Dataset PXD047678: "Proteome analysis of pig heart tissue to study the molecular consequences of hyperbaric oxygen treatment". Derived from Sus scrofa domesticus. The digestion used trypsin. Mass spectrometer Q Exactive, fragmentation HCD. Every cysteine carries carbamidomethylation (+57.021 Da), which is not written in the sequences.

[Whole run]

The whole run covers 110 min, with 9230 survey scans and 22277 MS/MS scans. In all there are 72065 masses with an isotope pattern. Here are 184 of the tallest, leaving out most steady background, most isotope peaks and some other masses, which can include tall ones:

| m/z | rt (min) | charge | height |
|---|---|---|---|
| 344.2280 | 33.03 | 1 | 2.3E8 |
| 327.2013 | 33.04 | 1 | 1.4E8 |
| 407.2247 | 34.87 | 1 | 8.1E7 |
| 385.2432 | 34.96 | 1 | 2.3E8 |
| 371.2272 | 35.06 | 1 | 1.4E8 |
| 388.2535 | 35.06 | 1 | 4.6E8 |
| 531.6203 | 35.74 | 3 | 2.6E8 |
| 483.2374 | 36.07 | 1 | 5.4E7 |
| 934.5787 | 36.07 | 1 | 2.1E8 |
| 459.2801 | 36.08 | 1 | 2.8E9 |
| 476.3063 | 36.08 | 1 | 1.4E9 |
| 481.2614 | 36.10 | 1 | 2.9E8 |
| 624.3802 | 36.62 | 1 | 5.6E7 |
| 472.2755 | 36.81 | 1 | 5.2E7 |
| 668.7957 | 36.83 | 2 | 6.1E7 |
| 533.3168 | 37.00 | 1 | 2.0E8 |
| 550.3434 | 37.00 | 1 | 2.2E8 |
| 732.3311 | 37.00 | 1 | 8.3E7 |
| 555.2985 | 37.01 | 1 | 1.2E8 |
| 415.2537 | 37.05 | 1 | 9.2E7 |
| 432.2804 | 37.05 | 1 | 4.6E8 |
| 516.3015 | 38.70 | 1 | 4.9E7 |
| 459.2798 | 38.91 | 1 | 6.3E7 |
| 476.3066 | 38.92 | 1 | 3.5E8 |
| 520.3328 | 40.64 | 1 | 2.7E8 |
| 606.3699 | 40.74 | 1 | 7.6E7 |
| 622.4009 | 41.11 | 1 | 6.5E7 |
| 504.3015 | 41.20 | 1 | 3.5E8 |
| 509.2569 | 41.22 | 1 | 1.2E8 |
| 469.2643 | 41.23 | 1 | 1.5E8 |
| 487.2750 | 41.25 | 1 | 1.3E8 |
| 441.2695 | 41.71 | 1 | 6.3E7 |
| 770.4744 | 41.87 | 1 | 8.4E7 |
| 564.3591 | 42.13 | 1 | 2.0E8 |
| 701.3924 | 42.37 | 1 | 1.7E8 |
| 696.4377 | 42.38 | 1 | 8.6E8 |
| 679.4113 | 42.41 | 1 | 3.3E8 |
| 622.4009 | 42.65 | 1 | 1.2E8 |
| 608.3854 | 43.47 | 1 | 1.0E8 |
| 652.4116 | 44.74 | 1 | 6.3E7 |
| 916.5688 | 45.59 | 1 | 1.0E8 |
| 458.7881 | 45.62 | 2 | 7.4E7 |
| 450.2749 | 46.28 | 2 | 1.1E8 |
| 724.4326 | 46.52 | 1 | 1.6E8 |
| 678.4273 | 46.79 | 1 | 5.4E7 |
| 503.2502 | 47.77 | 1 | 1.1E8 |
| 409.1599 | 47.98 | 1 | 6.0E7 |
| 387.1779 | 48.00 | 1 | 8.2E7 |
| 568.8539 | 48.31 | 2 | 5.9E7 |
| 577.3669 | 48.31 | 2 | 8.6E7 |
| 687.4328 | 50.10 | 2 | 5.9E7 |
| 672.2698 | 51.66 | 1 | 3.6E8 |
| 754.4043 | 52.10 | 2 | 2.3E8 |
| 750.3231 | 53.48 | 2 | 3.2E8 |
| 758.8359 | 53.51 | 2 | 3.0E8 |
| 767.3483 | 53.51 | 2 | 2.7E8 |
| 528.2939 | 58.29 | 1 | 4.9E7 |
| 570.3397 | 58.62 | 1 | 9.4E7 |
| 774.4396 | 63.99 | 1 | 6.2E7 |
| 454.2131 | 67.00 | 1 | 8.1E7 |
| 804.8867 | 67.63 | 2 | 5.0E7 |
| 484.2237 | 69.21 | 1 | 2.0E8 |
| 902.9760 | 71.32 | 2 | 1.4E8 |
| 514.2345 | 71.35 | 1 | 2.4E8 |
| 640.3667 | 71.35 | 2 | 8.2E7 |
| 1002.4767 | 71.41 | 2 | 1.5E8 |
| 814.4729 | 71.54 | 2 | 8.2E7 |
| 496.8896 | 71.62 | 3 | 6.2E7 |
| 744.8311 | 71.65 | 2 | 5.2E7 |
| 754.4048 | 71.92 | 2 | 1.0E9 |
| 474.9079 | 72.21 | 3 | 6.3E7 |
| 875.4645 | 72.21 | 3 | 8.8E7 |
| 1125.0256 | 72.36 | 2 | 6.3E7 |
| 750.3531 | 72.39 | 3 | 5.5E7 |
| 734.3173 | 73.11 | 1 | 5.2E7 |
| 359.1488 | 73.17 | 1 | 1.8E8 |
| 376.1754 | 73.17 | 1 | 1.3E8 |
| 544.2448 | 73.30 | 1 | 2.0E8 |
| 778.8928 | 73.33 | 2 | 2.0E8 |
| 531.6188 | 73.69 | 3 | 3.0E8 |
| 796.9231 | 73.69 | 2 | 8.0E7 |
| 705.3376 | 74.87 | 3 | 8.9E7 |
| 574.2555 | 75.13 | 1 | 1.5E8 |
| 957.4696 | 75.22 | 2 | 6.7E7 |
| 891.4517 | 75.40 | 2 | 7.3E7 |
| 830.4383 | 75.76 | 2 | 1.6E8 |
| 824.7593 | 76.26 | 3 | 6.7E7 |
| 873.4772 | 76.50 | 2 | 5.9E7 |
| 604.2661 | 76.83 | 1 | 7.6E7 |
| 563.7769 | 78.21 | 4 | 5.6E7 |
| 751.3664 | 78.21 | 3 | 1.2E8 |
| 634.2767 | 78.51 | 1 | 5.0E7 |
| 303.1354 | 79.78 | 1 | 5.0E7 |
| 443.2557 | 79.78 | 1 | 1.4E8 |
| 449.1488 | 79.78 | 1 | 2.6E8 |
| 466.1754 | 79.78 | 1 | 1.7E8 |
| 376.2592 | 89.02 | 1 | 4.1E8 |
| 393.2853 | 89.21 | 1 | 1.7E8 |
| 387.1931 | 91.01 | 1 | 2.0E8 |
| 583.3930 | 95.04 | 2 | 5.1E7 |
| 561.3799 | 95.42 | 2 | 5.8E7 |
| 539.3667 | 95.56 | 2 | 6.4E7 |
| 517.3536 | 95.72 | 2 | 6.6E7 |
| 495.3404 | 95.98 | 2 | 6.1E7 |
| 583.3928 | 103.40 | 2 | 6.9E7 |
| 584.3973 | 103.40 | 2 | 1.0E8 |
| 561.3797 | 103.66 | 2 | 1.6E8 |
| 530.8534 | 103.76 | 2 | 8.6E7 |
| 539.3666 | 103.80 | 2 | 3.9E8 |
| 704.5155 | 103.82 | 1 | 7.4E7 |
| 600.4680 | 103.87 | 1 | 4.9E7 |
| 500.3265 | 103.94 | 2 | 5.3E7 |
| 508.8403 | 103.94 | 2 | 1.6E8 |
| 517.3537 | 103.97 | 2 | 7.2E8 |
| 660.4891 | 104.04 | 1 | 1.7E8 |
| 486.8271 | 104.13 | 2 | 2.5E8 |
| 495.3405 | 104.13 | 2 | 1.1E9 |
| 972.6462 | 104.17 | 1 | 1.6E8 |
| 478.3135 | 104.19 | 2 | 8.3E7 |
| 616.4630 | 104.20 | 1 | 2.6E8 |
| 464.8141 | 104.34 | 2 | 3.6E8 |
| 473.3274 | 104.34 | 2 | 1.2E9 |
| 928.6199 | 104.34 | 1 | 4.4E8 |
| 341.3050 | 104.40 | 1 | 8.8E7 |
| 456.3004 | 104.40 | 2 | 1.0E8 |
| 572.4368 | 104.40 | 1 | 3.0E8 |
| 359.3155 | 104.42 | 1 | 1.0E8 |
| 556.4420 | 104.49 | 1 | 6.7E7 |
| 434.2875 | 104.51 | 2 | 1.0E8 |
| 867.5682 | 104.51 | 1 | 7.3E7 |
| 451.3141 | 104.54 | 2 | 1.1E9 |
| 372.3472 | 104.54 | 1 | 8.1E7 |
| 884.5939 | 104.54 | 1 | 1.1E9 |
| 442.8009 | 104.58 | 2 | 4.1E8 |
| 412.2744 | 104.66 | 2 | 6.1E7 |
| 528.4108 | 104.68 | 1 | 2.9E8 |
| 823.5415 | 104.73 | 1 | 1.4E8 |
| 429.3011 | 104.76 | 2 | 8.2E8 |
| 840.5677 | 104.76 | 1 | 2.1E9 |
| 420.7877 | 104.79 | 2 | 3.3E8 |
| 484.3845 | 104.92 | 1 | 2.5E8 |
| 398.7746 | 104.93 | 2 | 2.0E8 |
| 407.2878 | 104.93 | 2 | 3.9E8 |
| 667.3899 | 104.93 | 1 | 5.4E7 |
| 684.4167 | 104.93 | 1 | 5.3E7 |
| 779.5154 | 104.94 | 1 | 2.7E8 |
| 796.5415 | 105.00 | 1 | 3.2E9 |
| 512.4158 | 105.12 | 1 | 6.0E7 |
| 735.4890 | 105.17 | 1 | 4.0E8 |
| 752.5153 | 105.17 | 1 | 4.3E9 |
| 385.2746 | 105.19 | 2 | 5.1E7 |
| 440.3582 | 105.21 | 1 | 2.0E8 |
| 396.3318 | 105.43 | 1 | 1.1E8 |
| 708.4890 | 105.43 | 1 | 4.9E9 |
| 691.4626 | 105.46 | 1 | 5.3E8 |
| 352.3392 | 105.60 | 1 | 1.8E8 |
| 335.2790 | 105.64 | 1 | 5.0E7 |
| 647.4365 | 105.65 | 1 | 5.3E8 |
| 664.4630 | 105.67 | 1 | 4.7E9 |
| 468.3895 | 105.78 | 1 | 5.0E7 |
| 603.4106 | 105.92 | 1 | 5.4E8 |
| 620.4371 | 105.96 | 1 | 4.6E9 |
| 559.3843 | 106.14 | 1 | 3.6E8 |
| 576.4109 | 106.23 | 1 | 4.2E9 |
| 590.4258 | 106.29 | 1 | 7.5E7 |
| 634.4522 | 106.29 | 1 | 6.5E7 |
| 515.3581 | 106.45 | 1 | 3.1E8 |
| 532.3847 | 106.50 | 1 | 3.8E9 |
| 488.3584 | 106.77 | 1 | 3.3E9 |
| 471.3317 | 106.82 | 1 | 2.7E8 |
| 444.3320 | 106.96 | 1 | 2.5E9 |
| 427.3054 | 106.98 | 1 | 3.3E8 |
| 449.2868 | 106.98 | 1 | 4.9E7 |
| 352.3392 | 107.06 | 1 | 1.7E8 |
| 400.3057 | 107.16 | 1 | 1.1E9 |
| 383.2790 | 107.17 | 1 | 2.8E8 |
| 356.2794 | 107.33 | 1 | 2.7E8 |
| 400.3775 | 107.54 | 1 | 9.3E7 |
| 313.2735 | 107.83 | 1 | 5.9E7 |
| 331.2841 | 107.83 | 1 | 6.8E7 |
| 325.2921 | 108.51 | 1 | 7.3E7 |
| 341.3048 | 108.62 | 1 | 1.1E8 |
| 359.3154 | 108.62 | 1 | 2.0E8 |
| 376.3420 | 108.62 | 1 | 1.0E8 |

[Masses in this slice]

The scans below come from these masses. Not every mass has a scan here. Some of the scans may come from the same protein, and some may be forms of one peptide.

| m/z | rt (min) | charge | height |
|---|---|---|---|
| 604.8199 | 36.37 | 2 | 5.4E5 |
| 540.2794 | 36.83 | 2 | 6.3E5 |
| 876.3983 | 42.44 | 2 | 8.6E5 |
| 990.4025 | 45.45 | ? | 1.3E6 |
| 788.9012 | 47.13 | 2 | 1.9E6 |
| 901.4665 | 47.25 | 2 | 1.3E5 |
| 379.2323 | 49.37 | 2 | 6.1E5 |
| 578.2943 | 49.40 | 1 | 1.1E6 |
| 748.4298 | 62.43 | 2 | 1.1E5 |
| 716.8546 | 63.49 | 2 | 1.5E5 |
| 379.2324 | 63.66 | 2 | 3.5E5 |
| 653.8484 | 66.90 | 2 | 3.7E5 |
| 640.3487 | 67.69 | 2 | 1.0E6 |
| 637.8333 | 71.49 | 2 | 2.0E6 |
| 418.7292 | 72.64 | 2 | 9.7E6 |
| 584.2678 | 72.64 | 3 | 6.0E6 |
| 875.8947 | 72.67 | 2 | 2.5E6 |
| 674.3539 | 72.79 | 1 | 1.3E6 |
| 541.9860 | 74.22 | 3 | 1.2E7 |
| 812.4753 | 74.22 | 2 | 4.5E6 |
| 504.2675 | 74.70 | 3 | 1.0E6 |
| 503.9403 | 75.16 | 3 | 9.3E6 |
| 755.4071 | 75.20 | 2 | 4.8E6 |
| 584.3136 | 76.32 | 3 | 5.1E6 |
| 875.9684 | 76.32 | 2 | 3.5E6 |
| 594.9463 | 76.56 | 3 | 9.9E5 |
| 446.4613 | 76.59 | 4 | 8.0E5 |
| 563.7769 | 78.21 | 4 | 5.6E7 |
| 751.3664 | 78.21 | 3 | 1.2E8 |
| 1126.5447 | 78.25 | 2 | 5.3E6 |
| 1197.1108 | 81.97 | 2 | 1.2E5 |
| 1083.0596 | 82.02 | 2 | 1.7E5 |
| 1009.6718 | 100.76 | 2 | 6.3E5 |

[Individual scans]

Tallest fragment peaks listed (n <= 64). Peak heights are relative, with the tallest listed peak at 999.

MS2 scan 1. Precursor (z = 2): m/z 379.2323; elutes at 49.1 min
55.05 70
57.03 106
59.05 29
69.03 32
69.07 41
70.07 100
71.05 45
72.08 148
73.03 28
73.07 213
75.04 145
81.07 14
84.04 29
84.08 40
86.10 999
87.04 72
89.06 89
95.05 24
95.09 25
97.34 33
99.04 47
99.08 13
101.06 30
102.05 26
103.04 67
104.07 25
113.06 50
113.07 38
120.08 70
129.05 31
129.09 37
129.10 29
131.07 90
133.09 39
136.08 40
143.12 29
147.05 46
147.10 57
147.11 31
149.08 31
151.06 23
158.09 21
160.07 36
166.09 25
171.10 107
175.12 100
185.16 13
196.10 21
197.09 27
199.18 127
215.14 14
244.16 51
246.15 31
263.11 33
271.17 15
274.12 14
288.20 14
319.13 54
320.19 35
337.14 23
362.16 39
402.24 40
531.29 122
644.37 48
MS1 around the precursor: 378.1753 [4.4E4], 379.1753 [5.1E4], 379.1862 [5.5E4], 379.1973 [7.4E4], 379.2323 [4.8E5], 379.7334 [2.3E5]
Peptide call: LLEGVAR
Conf.: high
Peaks accounted for: y1 175.12, y2 246.15, y4 402.24, y5 531.29, y6 644.37, y1-NH3 158.09, a2 199.18, V immonium 72.08, E-H2O immonium 84.04, L/I immonium 86.10, E immonium 102.05

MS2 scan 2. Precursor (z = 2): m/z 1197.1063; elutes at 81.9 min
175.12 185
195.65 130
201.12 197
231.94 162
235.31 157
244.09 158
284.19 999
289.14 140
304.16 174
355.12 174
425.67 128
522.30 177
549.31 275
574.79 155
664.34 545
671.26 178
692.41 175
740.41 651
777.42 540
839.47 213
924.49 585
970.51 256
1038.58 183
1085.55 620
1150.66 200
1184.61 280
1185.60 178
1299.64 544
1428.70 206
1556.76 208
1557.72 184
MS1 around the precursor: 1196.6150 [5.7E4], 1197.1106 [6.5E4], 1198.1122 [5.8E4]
Peptide call: unidentified

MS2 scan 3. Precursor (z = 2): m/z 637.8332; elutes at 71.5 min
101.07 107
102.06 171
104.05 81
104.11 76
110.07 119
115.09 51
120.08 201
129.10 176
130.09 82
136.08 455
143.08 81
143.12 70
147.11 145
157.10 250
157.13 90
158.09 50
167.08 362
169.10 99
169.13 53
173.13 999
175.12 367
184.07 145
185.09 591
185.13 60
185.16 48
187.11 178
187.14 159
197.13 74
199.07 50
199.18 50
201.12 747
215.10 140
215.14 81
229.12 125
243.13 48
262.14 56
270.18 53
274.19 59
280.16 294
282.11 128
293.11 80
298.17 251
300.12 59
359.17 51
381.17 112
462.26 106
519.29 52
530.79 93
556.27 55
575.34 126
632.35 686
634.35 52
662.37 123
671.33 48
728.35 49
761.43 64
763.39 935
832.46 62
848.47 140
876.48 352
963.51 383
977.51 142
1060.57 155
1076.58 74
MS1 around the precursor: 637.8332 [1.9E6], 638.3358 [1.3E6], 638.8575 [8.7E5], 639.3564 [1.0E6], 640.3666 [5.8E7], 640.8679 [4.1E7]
Peptide call: VDPSIMGGMIVR
Conf.: very high
Peaks accounted for: y1 175.12, y2 274.19, y5 575.34, y6 632.35, y7 763.39, y8 876.48, y9 963.51, y10 1060.57, y10^2 530.79, b2 215.10, y1-NH3 158.09, b4-H2O 381.17, a2 187.11, PSI-H2O internal 280.16, DPS-H2O internal 282.11, PSI internal 298.17, DPS internal 300.12, IMGG internal 359.17, M immonium 104.05

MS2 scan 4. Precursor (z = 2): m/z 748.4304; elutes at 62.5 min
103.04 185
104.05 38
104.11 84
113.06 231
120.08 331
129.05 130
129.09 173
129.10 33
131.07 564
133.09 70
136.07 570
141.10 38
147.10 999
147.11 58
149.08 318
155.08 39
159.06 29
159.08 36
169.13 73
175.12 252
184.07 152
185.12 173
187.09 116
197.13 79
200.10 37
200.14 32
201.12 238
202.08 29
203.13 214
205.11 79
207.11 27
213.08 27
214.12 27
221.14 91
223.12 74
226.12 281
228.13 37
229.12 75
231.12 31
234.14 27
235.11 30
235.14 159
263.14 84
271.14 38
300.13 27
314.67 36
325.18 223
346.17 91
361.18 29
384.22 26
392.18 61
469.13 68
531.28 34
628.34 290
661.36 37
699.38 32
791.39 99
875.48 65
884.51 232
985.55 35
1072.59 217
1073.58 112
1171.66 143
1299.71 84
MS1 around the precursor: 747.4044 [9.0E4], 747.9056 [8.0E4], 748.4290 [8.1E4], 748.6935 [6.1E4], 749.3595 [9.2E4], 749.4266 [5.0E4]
Peptide call: VPQVSTPTLVEVAR
Conf.: high
Peaks accounted for: y1 175.12, y8 884.51, y10 1072.59, y11 1171.66, y12 1299.71, b2 197.13, b3 325.18, a2 169.13

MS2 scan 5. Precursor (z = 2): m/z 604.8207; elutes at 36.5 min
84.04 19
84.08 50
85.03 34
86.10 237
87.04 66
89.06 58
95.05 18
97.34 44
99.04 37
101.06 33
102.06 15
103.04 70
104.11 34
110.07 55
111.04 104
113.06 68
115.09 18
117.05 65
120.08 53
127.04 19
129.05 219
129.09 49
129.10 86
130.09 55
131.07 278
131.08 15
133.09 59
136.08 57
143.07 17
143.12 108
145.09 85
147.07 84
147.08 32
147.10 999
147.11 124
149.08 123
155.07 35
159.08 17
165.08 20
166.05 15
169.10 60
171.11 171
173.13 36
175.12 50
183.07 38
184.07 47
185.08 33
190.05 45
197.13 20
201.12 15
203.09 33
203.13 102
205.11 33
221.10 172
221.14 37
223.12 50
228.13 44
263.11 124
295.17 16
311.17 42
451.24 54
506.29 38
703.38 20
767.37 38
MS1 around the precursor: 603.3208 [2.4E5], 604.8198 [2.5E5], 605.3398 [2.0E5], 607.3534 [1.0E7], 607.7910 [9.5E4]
Peptide call: VAASIM(+15.99)NPYVK
Conf.: high
Peaks accounted for: y1 147.11, y4 506.29, y6 767.37, b2 171.11, y1-H2O 129.10, y1-NH3 130.09, y6-CH4SO 703.38, b4-H2O 311.17, a2 143.12, K-NH3 immonium 84.08, L/I immonium 86.10, Y immonium 136.08

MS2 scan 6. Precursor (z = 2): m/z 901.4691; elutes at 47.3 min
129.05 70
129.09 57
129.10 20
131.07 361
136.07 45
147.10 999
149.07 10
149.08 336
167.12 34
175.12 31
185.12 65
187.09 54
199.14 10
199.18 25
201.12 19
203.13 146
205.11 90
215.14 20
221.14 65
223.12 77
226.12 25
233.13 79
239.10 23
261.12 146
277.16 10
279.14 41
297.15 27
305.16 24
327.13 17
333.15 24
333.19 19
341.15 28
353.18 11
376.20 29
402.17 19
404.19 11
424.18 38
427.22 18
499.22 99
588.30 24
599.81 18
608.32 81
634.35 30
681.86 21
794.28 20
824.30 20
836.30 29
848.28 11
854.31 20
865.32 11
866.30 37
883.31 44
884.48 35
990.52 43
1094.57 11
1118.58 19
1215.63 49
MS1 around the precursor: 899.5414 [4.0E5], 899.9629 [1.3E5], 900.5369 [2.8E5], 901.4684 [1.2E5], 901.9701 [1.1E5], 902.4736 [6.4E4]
Peptide call: PKVDFPQDQLSTLTGR
Conf.: moderate
Peaks accounted for: y1 175.12, y3 333.19, y6 634.35, y9 990.52, y10 1118.58, y11 1215.63, y11^2 608.32, y12^2 681.86, y11-NH3^2 599.81

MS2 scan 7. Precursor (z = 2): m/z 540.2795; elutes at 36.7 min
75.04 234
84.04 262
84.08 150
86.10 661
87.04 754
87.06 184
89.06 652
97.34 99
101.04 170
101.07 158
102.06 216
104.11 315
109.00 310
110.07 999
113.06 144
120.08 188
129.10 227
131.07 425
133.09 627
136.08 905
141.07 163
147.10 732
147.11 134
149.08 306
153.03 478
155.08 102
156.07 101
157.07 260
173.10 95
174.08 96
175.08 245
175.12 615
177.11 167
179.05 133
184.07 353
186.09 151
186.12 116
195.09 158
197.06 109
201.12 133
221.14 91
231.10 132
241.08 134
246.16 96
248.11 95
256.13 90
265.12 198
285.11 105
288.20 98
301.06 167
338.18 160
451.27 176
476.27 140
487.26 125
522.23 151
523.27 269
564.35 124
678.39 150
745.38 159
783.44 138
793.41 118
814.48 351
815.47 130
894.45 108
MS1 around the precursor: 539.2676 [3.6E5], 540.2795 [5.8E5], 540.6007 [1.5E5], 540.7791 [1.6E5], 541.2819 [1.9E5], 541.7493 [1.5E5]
Peptide call: GGATDNILYR
Conf.: very high
Peaks accounted for: y1 175.12, y2 338.18, y3 451.27, y4 564.35, y5 678.39, y6 793.41, y7 894.45, b3 186.09, a2 87.06, L/I immonium 86.10, Y immonium 136.08

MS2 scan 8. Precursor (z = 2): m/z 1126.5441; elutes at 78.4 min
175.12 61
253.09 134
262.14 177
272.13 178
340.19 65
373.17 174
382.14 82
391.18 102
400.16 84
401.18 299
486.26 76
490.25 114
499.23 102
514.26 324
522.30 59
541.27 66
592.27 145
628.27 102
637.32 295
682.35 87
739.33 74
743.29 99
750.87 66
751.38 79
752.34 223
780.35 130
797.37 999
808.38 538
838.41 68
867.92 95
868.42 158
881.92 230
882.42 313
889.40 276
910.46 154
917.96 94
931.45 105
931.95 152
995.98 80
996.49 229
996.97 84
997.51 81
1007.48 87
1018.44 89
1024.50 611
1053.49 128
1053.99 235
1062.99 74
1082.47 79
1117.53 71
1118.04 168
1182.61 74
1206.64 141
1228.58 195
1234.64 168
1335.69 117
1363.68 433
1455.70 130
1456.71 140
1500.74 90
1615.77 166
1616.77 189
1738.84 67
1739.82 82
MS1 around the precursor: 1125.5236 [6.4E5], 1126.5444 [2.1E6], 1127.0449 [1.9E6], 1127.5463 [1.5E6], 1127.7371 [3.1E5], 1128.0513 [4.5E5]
Peptide call: RDELPADLNPLEHDFVEDK
Conf.: very high
Peaks accounted for: y2 262.14, y3 391.18, y4 490.25, y5 637.32, y6 752.34, y7 889.40, y8 1018.44, y10 1228.58, y12 1455.70, b2 272.13, b3 401.18, b4 514.26, b6 682.35, b7 797.37, b8 910.46, b9 1024.50, b11 1234.64, b12 1363.68, b13 1500.74, b13^2 750.87, b14 1615.77, b14^2 808.38, b15^2 881.92, b16^2 931.45, b17^2 995.98, b18^2 1053.49, y3-H2O 373.17, b7-NH3 780.35, b9-NH3 1007.48, a4 486.26, a11 1206.64, a12 1335.69, parent-H2O^2 1117.53, parent-NH3^2 1118.04, HD internal 253.09, ELP internal 340.19, HDF internal 400.16, HDFV internal 499.23, PLEHD internal 592.27, PLEHDF internal 739.33, b13^2 isotope 751.38, b15^2 isotope 882.42, b16^2 isotope 931.95, b18^2 isotope 1053.99, y12 isotope 1456.71, b14 isotope 1616.77

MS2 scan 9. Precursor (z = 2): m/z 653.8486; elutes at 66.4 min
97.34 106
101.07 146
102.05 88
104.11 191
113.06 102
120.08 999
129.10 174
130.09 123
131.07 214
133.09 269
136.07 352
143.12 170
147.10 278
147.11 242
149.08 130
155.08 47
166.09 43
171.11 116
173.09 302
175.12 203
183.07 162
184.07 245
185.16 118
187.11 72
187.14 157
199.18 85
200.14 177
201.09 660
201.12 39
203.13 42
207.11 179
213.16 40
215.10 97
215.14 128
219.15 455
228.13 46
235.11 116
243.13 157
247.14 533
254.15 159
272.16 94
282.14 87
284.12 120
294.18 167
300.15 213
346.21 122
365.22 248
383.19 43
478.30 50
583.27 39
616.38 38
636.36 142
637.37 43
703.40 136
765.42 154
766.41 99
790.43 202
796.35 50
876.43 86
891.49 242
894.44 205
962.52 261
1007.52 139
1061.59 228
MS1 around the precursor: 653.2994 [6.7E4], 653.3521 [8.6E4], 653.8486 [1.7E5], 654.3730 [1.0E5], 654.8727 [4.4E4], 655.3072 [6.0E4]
Peptide call: EAVLEEGTIAFK
Conf.: very high
Peaks accounted for: y1 147.11, y2 294.18, y3 365.22, y4 478.30, y7 765.42, y8 894.44, b2 201.09, b3 300.15, y1-H2O 129.10, y1-NH3 130.09, y8-H2O 876.43, b2-H2O 183.07, b3-H2O 282.14, a1 102.05, a2 173.09, a3 272.16, F immonium 120.08
Likely co-fragmented peptide: VFVATSSGSIAIR [z=2] - y1 175.12, b2 247.14, b3 346.21, y6 616.38, y8 790.43, y9 891.49, y10 962.52, y11 1061.59

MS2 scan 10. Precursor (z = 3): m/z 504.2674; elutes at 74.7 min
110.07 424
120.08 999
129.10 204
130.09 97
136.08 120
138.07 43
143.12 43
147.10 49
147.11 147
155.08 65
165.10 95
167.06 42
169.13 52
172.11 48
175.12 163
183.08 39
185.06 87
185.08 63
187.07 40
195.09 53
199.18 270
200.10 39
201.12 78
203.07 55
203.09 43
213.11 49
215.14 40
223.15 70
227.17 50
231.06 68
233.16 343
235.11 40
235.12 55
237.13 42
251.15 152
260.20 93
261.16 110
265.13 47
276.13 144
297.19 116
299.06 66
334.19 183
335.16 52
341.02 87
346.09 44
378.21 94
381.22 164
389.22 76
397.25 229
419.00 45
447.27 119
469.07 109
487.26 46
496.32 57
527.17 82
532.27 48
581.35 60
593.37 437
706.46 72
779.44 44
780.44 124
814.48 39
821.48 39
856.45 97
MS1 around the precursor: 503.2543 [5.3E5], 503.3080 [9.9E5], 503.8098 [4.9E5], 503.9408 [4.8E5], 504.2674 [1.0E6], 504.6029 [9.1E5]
Peptide call: IFQADN(+0.98)DLPVHLK
Conf.: high
Peaks accounted for: y1 147.11, y2 260.20, y3 397.25, y4 496.32, y5 593.37, y5^2 297.19, y6 706.46, y7 821.48, b2 261.16, b3 389.22, y1-H2O 129.10, y1-NH3 130.09, a2 233.16, QA-CO internal 172.11, AD internal 187.07, QA internal 200.10, DN(+0.98)-CO internal 203.07, HL-CO internal 223.15, DN(+0.98) internal 231.06, VH internal 237.13, HL internal 251.15, FQ internal 276.13, PVH internal 334.19, DN(+0.98)D internal 346.09, LPVH internal 447.27, H immonium 110.07, F immonium 120.08

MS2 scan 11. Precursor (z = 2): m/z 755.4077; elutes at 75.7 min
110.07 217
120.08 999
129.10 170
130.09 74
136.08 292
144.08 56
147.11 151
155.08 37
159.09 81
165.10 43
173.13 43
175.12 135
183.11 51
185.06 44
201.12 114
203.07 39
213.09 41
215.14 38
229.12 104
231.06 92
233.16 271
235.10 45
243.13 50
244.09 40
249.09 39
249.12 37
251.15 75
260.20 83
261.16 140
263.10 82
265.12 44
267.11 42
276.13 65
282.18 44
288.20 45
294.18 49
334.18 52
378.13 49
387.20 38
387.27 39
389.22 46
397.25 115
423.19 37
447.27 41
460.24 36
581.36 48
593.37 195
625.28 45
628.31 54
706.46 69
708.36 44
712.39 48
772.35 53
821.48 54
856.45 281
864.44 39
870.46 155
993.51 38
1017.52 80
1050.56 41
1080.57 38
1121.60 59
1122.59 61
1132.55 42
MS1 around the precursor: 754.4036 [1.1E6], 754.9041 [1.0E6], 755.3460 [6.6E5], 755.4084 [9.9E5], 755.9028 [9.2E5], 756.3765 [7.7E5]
Against scan 10, the neutral mass is about 0.98 Da lighter. The peaks in common include that scan's b2, b3, y1, y2, y3, y5, y6 and y7.
Peptide call: IFQADNDLPVHLK
Conf.: very high
Peaks accounted for: y1 147.11, y2 260.20, y3 397.25, y5 593.37, y6 706.46, y7 821.48, y9 1050.56, y10 1121.60, b2 261.16, b3 389.22, y1-H2O 129.10, y1-NH3 130.09, a2 233.16, DL-CO internal 201.12, DL internal 229.12, HL internal 251.15, FQ internal 276.13, PVH internal 334.18, H immonium 110.07, F immonium 120.08

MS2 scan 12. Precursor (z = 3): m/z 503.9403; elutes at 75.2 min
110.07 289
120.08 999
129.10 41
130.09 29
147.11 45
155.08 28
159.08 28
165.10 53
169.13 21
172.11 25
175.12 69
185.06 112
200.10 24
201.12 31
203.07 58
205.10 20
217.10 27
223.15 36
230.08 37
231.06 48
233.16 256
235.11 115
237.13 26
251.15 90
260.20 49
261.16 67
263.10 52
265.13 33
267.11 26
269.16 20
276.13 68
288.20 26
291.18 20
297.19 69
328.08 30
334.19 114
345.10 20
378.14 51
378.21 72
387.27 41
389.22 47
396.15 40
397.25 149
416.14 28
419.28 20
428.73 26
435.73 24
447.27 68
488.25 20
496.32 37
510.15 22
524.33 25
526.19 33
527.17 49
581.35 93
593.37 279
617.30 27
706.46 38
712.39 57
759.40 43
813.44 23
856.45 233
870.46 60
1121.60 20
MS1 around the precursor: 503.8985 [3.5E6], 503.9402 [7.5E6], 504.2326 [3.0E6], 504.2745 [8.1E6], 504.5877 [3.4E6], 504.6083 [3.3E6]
The same neutral mass as scan 11, in a different charge state and at about the same time. Recurring here: scan 11's b2, b3, y1, y2, y3, y5, y6 and y10.
Peptide call: IFQADNDLPVHLK
Conf.: high
Peaks accounted for: y1 147.11, y2 260.20, y3 397.25, y4 496.32, y5 593.37, y5^2 297.19, y6 706.46, y10 1121.60, b2 261.16, b3 389.22, y1-H2O 129.10, y1-NH3 130.09, b11-NH3^2 617.30, a2 233.16, QA-CO internal 172.11, QA internal 200.10, HL-CO internal 223.15, DN internal 230.08, VH internal 237.13, HL internal 251.15, FQ internal 276.13, PVH internal 334.19, DND internal 345.10, ADND internal 416.14, LPVH internal 447.27, H immonium 110.07, F immonium 120.08

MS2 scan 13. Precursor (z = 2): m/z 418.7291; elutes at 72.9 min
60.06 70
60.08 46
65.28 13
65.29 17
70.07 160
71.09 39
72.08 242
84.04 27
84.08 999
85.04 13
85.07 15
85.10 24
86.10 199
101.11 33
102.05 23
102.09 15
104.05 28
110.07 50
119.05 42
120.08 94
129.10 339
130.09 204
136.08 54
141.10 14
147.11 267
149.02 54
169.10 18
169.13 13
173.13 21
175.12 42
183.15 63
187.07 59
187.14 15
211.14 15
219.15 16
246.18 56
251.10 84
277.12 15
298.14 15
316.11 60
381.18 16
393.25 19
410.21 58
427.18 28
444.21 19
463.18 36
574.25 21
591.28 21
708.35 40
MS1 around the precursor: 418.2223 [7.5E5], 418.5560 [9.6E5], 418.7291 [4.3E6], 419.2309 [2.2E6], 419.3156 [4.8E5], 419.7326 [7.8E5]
Peptide call: KGEEFVK
Conf.: very high
Peaks accounted for: y1 147.11, y2 246.18, y3 393.25, y6 708.35, b4 444.21, b5 591.28, y1-H2O 129.10, y1-NH3 130.09, b2-NH3 169.10, b3-NH3 298.14, b4-NH3 427.18, b5-NH3 574.25, a1 101.11, parent-NH3^2 410.21, GEE internal 316.11, GEEF internal 463.18, V immonium 72.08, E-H2O immonium 84.04, K-NH3 immonium 84.08, E immonium 102.05, F immonium 120.08

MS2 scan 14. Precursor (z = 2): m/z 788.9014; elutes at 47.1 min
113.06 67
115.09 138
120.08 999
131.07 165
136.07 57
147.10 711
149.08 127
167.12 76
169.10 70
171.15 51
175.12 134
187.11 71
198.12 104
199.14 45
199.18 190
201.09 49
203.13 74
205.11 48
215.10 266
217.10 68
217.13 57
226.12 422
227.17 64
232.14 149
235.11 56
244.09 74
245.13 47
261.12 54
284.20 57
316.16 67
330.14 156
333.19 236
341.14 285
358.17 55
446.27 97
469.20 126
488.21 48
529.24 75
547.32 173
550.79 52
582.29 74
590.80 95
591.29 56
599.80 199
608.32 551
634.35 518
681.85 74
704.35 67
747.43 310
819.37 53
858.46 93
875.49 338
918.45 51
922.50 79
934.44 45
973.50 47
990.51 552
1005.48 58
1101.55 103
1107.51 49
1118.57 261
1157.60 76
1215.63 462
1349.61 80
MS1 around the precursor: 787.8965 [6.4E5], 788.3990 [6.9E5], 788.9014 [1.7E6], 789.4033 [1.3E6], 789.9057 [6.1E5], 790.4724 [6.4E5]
Peptide call: VDFPQDQLSTLTGR
Conf.: very high
Peaks accounted for: y1 175.12, y2 232.14, y3 333.19, y4 446.27, y5 547.32, y6 634.35, y7 747.43, y8 875.49, y9 990.51, y10 1118.57, y11 1215.63, y11^2 608.32, y12^2 681.85, b2 215.10, y3-NH3 316.16, y8-NH3 858.46, y9-NH3 973.50, y10-NH3 1101.55, y10-H2O^2 550.79, y11-NH3^2 599.80, a2 187.11, PQ-CO internal 198.12, FP-CO internal 217.13, PQ internal 226.12, QD internal 244.09, FP internal 245.13, PQD internal 341.14, PQDQ internal 469.20, DFPQ internal 488.21, PQDQL internal 582.29, F immonium 120.08

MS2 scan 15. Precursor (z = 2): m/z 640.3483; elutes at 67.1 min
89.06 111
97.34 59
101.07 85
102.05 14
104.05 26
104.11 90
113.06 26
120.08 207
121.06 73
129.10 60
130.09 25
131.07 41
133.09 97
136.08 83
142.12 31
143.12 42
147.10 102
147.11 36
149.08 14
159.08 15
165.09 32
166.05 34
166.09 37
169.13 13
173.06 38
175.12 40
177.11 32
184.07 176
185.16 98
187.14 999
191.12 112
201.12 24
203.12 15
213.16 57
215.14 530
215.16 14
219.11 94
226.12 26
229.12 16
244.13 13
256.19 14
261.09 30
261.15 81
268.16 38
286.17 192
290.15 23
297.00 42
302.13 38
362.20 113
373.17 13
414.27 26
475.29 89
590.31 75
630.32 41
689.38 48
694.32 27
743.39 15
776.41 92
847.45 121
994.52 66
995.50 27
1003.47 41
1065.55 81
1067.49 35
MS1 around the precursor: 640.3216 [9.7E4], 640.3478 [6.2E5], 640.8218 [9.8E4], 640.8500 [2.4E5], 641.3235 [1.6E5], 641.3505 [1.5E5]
Peptide call: TLAFASVDLTNK
Conf.: very high
Peaks accounted for: y1 147.11, y2 261.15, y3 362.20, y4 475.29, y5 590.31, y6 689.38, y7 776.41, y8 847.45, y9 994.52, y10 1065.55, b2 215.14, b3 286.17, y1-H2O 129.10, y1-NH3 130.09, y2-NH3 244.13, b3-H2O 268.16, a2 187.14, AS internal 159.08, AF-CO internal 191.12, DL-CO internal 201.12, AF internal 219.11, DL internal 229.12, AFA internal 290.15, SVD internal 302.13, ASVD internal 373.17, F immonium 120.08

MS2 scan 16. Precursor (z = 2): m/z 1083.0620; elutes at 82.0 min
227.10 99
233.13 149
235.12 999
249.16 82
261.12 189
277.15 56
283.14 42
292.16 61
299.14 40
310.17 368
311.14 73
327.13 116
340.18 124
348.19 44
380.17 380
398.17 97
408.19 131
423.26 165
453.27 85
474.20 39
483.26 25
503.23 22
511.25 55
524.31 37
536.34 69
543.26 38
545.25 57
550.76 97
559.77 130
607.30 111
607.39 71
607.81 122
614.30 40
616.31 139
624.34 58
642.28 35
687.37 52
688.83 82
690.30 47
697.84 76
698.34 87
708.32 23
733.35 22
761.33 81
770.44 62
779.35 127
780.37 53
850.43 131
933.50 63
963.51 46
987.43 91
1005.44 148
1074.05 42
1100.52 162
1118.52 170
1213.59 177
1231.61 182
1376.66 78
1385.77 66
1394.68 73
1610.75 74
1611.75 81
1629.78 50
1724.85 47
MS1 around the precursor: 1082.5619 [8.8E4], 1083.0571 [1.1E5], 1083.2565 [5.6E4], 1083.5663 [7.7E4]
Peptide call: HPYFYAPELLYYAIIYK at M+1
Conf.: very high
Peaks accounted for: y2 310.17, y3 423.26, y4 536.34, y5 607.39, y6 770.44, y7 933.50, y11 1385.77, b2 235.12, b4 545.25, b5 708.32, b6 779.35, b8 1005.44, b8^2 503.23, b9 1118.52, b9^2 559.77, b10 1231.61, b10^2 616.31, b11 1394.68, b11^2 697.84, y2-H2O 292.16, b3-H2O 380.17, b5-H2O 690.30, b6-H2O 761.33, b8-H2O 987.43, b9-H2O 1100.52, b9-H2O^2 550.76, b10-H2O 1213.59, b10-H2O^2 607.30, b11-H2O 1376.66, b11-H2O^2 688.83, b13-H2O 1610.75, parent-NH3^2 1074.05, PE internal 227.10, PY-CO internal 233.13, LY-CO internal 249.16, PY internal 261.12, LY internal 277.15, YF-CO internal 283.14, YY-CO internal 299.14, YF internal 311.14, YY internal 327.13, PEL internal 340.18, YAI internal 348.19, YYA internal 398.17, PYF internal 408.19, PELL internal 453.27, YFY internal 474.20, LYYA internal 511.25, b11^2 isotope 698.34, b13-H2O isotope 1611.75

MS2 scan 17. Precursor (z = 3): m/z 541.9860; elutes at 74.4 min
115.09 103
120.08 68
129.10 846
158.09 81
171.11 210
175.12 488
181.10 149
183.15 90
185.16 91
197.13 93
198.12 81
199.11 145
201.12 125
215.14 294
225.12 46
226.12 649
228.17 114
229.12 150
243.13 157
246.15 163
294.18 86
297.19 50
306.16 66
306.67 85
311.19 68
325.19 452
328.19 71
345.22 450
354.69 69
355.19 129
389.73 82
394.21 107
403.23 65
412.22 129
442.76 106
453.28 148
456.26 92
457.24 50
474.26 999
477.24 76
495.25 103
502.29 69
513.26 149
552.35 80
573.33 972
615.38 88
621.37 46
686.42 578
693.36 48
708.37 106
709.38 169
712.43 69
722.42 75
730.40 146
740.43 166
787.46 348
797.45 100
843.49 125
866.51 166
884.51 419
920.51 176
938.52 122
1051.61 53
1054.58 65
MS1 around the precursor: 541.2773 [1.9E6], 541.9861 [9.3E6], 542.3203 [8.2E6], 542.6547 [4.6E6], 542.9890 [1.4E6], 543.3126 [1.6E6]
Relative to scan 4, the neutral mass is about 128.09 Da heavier. Shared peaks include that scan's y1 and y8. Shifted by that mass: scan 4's b3 to 453.28 (b4 here).
Peptide call: KVPQVSTPTLVEVAR
Conf.: very high
Peaks accounted for: y1 175.12, y2 246.15, y3 345.22, y4 474.26, y5 573.33, y6 686.42, y7 787.46, y8 884.51, y8^2 442.76, b2 228.17, b4 453.28, b5 552.35, b7 740.43, b9 938.52, b10 1051.61, y1-NH3 158.09, y3-NH3 328.19, y4-H2O 456.26, y8-H2O 866.51, y10-H2O 1054.58, b6-H2O 621.37, b6-H2O^2 311.19, b7-H2O 722.42, b9-H2O 920.51, a7 712.43, VA internal 171.11, TP-H2O internal 181.10, VP internal 197.13, PQ-CO internal 198.12, TP internal 199.11, VE-CO internal 201.12, TL internal 215.14, PQ internal 226.12, VE internal 229.12, VPQ internal 325.19, PQVS internal 412.22, PQVST internal 513.26

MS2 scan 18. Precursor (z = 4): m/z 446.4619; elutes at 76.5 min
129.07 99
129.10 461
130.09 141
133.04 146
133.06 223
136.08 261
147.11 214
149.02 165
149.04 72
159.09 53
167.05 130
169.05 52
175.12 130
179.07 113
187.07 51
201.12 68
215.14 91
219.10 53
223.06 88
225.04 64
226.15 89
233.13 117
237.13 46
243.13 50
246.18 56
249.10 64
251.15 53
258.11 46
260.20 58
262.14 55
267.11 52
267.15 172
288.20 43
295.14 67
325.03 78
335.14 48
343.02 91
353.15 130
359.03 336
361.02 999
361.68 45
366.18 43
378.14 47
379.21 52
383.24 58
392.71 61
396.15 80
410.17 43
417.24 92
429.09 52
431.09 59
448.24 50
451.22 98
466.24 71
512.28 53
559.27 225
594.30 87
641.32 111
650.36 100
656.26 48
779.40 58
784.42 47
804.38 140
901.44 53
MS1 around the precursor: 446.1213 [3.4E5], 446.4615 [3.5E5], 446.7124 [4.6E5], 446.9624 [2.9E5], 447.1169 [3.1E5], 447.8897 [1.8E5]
Peptide call: SQHLQQCPYEEHVK
Conf.: very high
Peaks accounted for: y1 147.11, y2 246.18, y3 383.24, y4 512.28, y5 641.32, y6 804.38, y7 901.44, y7^2 451.22, b3 353.15, b4 466.24, b5 594.30, b6^2 361.68, y1-H2O 129.10, y1-NH3 130.09, EHV internal 366.18, EEH-H2O internal 378.14, QHL internal 379.21, EEH internal 396.15, PYEEH internal 656.26, C(cam) immonium 133.04, Y immonium 136.08

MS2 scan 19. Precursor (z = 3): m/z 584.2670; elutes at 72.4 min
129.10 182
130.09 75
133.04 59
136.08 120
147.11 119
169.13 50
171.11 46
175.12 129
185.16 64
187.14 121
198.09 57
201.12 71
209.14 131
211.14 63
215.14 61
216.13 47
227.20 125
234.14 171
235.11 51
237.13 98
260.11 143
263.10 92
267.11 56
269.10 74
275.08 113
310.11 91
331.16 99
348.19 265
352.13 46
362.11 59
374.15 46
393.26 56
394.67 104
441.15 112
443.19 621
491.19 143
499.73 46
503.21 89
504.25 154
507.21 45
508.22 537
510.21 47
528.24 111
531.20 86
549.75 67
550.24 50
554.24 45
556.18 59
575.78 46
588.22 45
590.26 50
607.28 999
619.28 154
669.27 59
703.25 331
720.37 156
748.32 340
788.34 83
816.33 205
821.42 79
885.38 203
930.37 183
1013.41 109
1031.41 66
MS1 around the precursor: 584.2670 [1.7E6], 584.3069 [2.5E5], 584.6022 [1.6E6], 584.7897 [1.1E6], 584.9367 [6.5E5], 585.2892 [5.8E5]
Peptide call: FDMHGDINTIVCNSK
Conf.: very high
Peaks accounted for: y1 147.11, y2 234.14, y3 348.19, y4 508.22, y5 607.28, y6 720.37, y7 821.42, b2 263.10, b4 531.20, b5 588.22, b6 703.25, b6^2 352.13, b7 816.33, b8 930.37, y1-H2O 129.10, y1-NH3 130.09, y2-H2O 216.13, y3-NH3 331.16, y4-NH3 491.19, y5-NH3 590.26, b9-H2O 1013.41, b9-H2O^2 507.21, a2 235.11, a4 503.21, a7 788.34, TI-CO internal 187.14, TI internal 215.14, VC internal 260.11, MH internal 269.10, CN internal 275.08, HGD internal 310.11, CNS internal 362.11, VCN internal 374.15, DMHG internal 441.15, C(cam) immonium 133.04

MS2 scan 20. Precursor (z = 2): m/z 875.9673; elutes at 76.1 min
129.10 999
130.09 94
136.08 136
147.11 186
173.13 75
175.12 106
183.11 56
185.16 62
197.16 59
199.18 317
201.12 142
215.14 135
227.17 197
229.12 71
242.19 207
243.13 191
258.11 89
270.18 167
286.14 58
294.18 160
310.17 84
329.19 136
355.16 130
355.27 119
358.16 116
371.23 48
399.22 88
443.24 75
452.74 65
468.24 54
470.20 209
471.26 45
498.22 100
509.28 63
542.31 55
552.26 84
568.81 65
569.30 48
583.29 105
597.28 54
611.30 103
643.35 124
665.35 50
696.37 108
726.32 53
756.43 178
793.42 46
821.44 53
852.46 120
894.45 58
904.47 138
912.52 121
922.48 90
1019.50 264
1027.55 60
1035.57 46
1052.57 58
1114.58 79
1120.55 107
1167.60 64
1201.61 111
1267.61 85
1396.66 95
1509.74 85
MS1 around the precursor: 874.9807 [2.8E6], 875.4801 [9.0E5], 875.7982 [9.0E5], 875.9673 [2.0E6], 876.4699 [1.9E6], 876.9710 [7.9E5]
Peptide call: ILEDLDSLGVLICYK
Conf.: very high
Peaks accounted for: y1 147.11, y2 310.17, y3 470.20, y4 583.29, y5 696.37, y7 852.46, y9 1052.57, y10 1167.60, b2 227.17, y1-H2O 129.10, y1-NH3 130.09, a2 199.18, LGV internal 270.18, LED internal 358.16, Y immonium 136.08
Likely co-fragmented peptide: IKIEFTPEQIEEFK [z=2] - b2 242.19, y2 294.18, b3 355.27, y4 552.26, y5 665.35, y8 1019.50, y9 1120.55, y10 1267.61, y11 1396.66, y12 1509.74

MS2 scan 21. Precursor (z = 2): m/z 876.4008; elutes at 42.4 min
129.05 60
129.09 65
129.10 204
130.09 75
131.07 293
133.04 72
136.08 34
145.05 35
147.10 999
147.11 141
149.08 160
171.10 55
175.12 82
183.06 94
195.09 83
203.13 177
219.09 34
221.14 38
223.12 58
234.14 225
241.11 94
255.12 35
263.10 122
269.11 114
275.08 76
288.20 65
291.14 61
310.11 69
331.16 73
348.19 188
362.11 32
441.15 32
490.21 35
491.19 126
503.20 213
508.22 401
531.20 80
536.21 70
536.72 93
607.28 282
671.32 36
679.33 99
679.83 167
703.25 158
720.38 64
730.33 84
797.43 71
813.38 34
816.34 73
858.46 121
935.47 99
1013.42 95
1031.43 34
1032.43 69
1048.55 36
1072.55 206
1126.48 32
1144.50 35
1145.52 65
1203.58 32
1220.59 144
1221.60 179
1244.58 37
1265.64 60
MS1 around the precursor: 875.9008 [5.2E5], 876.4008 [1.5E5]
Peptide call: FDMHGDINTIVCNSK at M+1
Conf.: very high
Peaks accounted for: y1 147.11, y2 234.14, y3 348.19, y4 508.22, y5 607.28, y6 720.38, y8 935.47, y9 1048.55, y11 1220.59, y12^2 679.33, b2 263.10, b4 531.20, b6 703.25, b7 816.34, b9 1031.43, b10 1144.50, y1-H2O 129.10, y1-NH3 130.09, y3-NH3 331.16, y4-H2O 490.21, y4-NH3 491.19, y11-NH3 1203.58, b9-H2O 1013.42, b10-H2O 1126.48, a4 503.20, HGD internal 310.11, CNS internal 362.11, DMHG internal 441.15, C(cam) immonium 133.04, y12^2 isotope 679.83, b9 isotope 1032.43, y11 isotope 1221.60

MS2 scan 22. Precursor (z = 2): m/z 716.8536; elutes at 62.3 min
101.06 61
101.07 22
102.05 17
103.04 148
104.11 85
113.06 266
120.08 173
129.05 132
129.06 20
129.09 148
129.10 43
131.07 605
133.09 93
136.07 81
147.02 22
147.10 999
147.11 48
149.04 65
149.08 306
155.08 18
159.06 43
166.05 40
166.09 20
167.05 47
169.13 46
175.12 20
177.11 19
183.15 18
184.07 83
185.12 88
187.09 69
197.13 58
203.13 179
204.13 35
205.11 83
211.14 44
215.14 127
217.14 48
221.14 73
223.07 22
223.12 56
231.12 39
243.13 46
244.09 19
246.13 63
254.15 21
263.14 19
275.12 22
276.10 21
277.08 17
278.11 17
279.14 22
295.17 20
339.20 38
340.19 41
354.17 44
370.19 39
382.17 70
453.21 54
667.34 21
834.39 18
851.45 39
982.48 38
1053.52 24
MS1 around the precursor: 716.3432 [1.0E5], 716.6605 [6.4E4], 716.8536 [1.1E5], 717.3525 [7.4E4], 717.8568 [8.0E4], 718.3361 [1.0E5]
Peptide call: EIADGLCLEVEGK
Conf.: very low
Peaks accounted for: y1 147.11, y2 204.13, y7 834.39, b2 243.13, y1-H2O 129.10, a1 102.05, a2 215.14

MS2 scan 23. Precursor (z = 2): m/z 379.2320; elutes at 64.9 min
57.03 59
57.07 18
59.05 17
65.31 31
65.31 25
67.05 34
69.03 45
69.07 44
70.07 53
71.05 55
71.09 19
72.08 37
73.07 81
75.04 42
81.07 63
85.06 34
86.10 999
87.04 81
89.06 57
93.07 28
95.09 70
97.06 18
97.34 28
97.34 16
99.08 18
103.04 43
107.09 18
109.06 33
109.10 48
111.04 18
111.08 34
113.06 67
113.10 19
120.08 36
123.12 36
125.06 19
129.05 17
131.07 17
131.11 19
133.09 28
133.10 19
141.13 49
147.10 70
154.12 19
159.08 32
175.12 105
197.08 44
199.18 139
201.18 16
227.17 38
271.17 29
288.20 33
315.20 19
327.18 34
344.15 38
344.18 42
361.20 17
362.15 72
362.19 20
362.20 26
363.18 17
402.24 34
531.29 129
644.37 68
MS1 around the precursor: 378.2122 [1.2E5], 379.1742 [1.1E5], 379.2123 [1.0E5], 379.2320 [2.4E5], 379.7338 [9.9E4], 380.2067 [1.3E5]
Peptide call: LLEGVAR
Conf.: low
Next best: ILEAVGR, very low
Fragments explained for the first candidate: y1 175.12, y4 402.24, y5 531.29, y6 644.37, b2 227.17, a2 199.18, V immonium 72.08, L/I immonium 86.10

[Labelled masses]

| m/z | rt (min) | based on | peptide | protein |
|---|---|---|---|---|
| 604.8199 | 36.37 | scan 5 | VAASIM(+15.99)NPYVK | ATP5PO |
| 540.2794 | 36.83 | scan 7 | GGATDNILYR | COX7A1 |
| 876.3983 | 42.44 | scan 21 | FDMHGDINTIVCNSK at M+1 | LGALS1 |
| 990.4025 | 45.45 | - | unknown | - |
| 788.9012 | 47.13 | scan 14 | VDFPQDQLSTLTGR | MDH2 |
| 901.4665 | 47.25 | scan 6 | PKVDFPQDQLSTLTGR (uncertain) | MDH2, if the peptide is right |
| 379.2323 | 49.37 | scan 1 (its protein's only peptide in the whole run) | LLEGVAR | Transforming acidic coiled-coil-containing protein C-terminal domain-containing protein (A0A8D1MI66) (rests on one peptide) |
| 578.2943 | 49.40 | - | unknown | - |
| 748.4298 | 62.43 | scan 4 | VPQVSTPTLVEVAR | ALB |
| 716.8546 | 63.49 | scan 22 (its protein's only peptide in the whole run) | EIADGLCLEVEGK (only a guess) | TPT1, if the peptide is right (rests on one peptide) |
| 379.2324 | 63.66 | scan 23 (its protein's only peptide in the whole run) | LLEGVAR (only a guess) | Transforming acidic coiled-coil-containing protein C-terminal domain-containing protein (A0A8D1MI66), if the peptide is right (rests on one peptide) |
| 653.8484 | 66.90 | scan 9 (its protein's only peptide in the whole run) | EAVLEEGTIAFK | CD36 (rests on one peptide) |
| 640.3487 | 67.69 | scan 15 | TLAFASVDLTNK | ACOT13 |
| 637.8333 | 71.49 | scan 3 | VDPSIMGGMIVR | ATP5PO |
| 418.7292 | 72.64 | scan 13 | KGEEFVK | MDH2 |
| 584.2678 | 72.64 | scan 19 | FDMHGDINTIVCNSK | LGALS1 |
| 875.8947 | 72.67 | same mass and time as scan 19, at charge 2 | FDMHGDINTIVCNSK | LGALS1 |
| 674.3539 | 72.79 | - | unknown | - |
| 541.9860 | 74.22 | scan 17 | KVPQVSTPTLVEVAR | ALB |
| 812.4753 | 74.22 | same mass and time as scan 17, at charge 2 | KVPQVSTPTLVEVAR | ALB |
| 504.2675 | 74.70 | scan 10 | IFQADN(+0.98)DLPVHLK | COX7A1 |
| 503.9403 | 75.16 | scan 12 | IFQADNDLPVHLK | COX7A1 |
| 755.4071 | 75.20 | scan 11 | IFQADNDLPVHLK | COX7A1 |
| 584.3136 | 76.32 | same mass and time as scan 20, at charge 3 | ILEDLDSLGVLICYK | ACOT9 |
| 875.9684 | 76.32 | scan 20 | ILEDLDSLGVLICYK | ACOT9 |
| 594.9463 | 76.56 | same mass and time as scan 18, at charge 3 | SQHLQQCPYEEHVK | ALB |
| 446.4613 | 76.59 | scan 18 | SQHLQQCPYEEHVK | ALB |
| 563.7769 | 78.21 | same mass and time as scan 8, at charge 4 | RDELPADLNPLEHDFVEDK | ALB |
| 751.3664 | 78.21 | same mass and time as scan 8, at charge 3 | RDELPADLNPLEHDFVEDK | ALB |
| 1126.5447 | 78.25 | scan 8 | RDELPADLNPLEHDFVEDK | ALB |
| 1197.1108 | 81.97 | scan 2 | unknown | - |
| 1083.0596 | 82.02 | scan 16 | HPYFYAPELLYYAIIYK at M+1 | ALB |
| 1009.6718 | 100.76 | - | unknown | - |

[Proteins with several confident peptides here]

- Scans 3 and 5: 2 peptides of ATP synthase peripheral stalk subunit OSCP, mitochondrial (ATP5PO, Q2EN81). These scans cover residues 74-84 and 177-188 of its 213 residues.
- Scans 4, 8, 16, 17 and 18: 5 peptides of Albumin (ALB, P08835). These scans cover residues 52-65, 169-185, 318-336 and 437-451 of its 607 residues.
- Scans 7, 10, 11 and 12: 2 peptides of Cytochrome c oxidase subunit 7A1, mitochondrial (COX7A1, Q8SPJ9). These scans cover residues 32-54 of its 80 residues.
- Scans 13 and 14: 2 peptides of Malate dehydrogenase, mitochondrial (MDH2, P00346). These scans cover residues 216-229 and 329-335 of its 338 residues. Scan 6 may belong here too.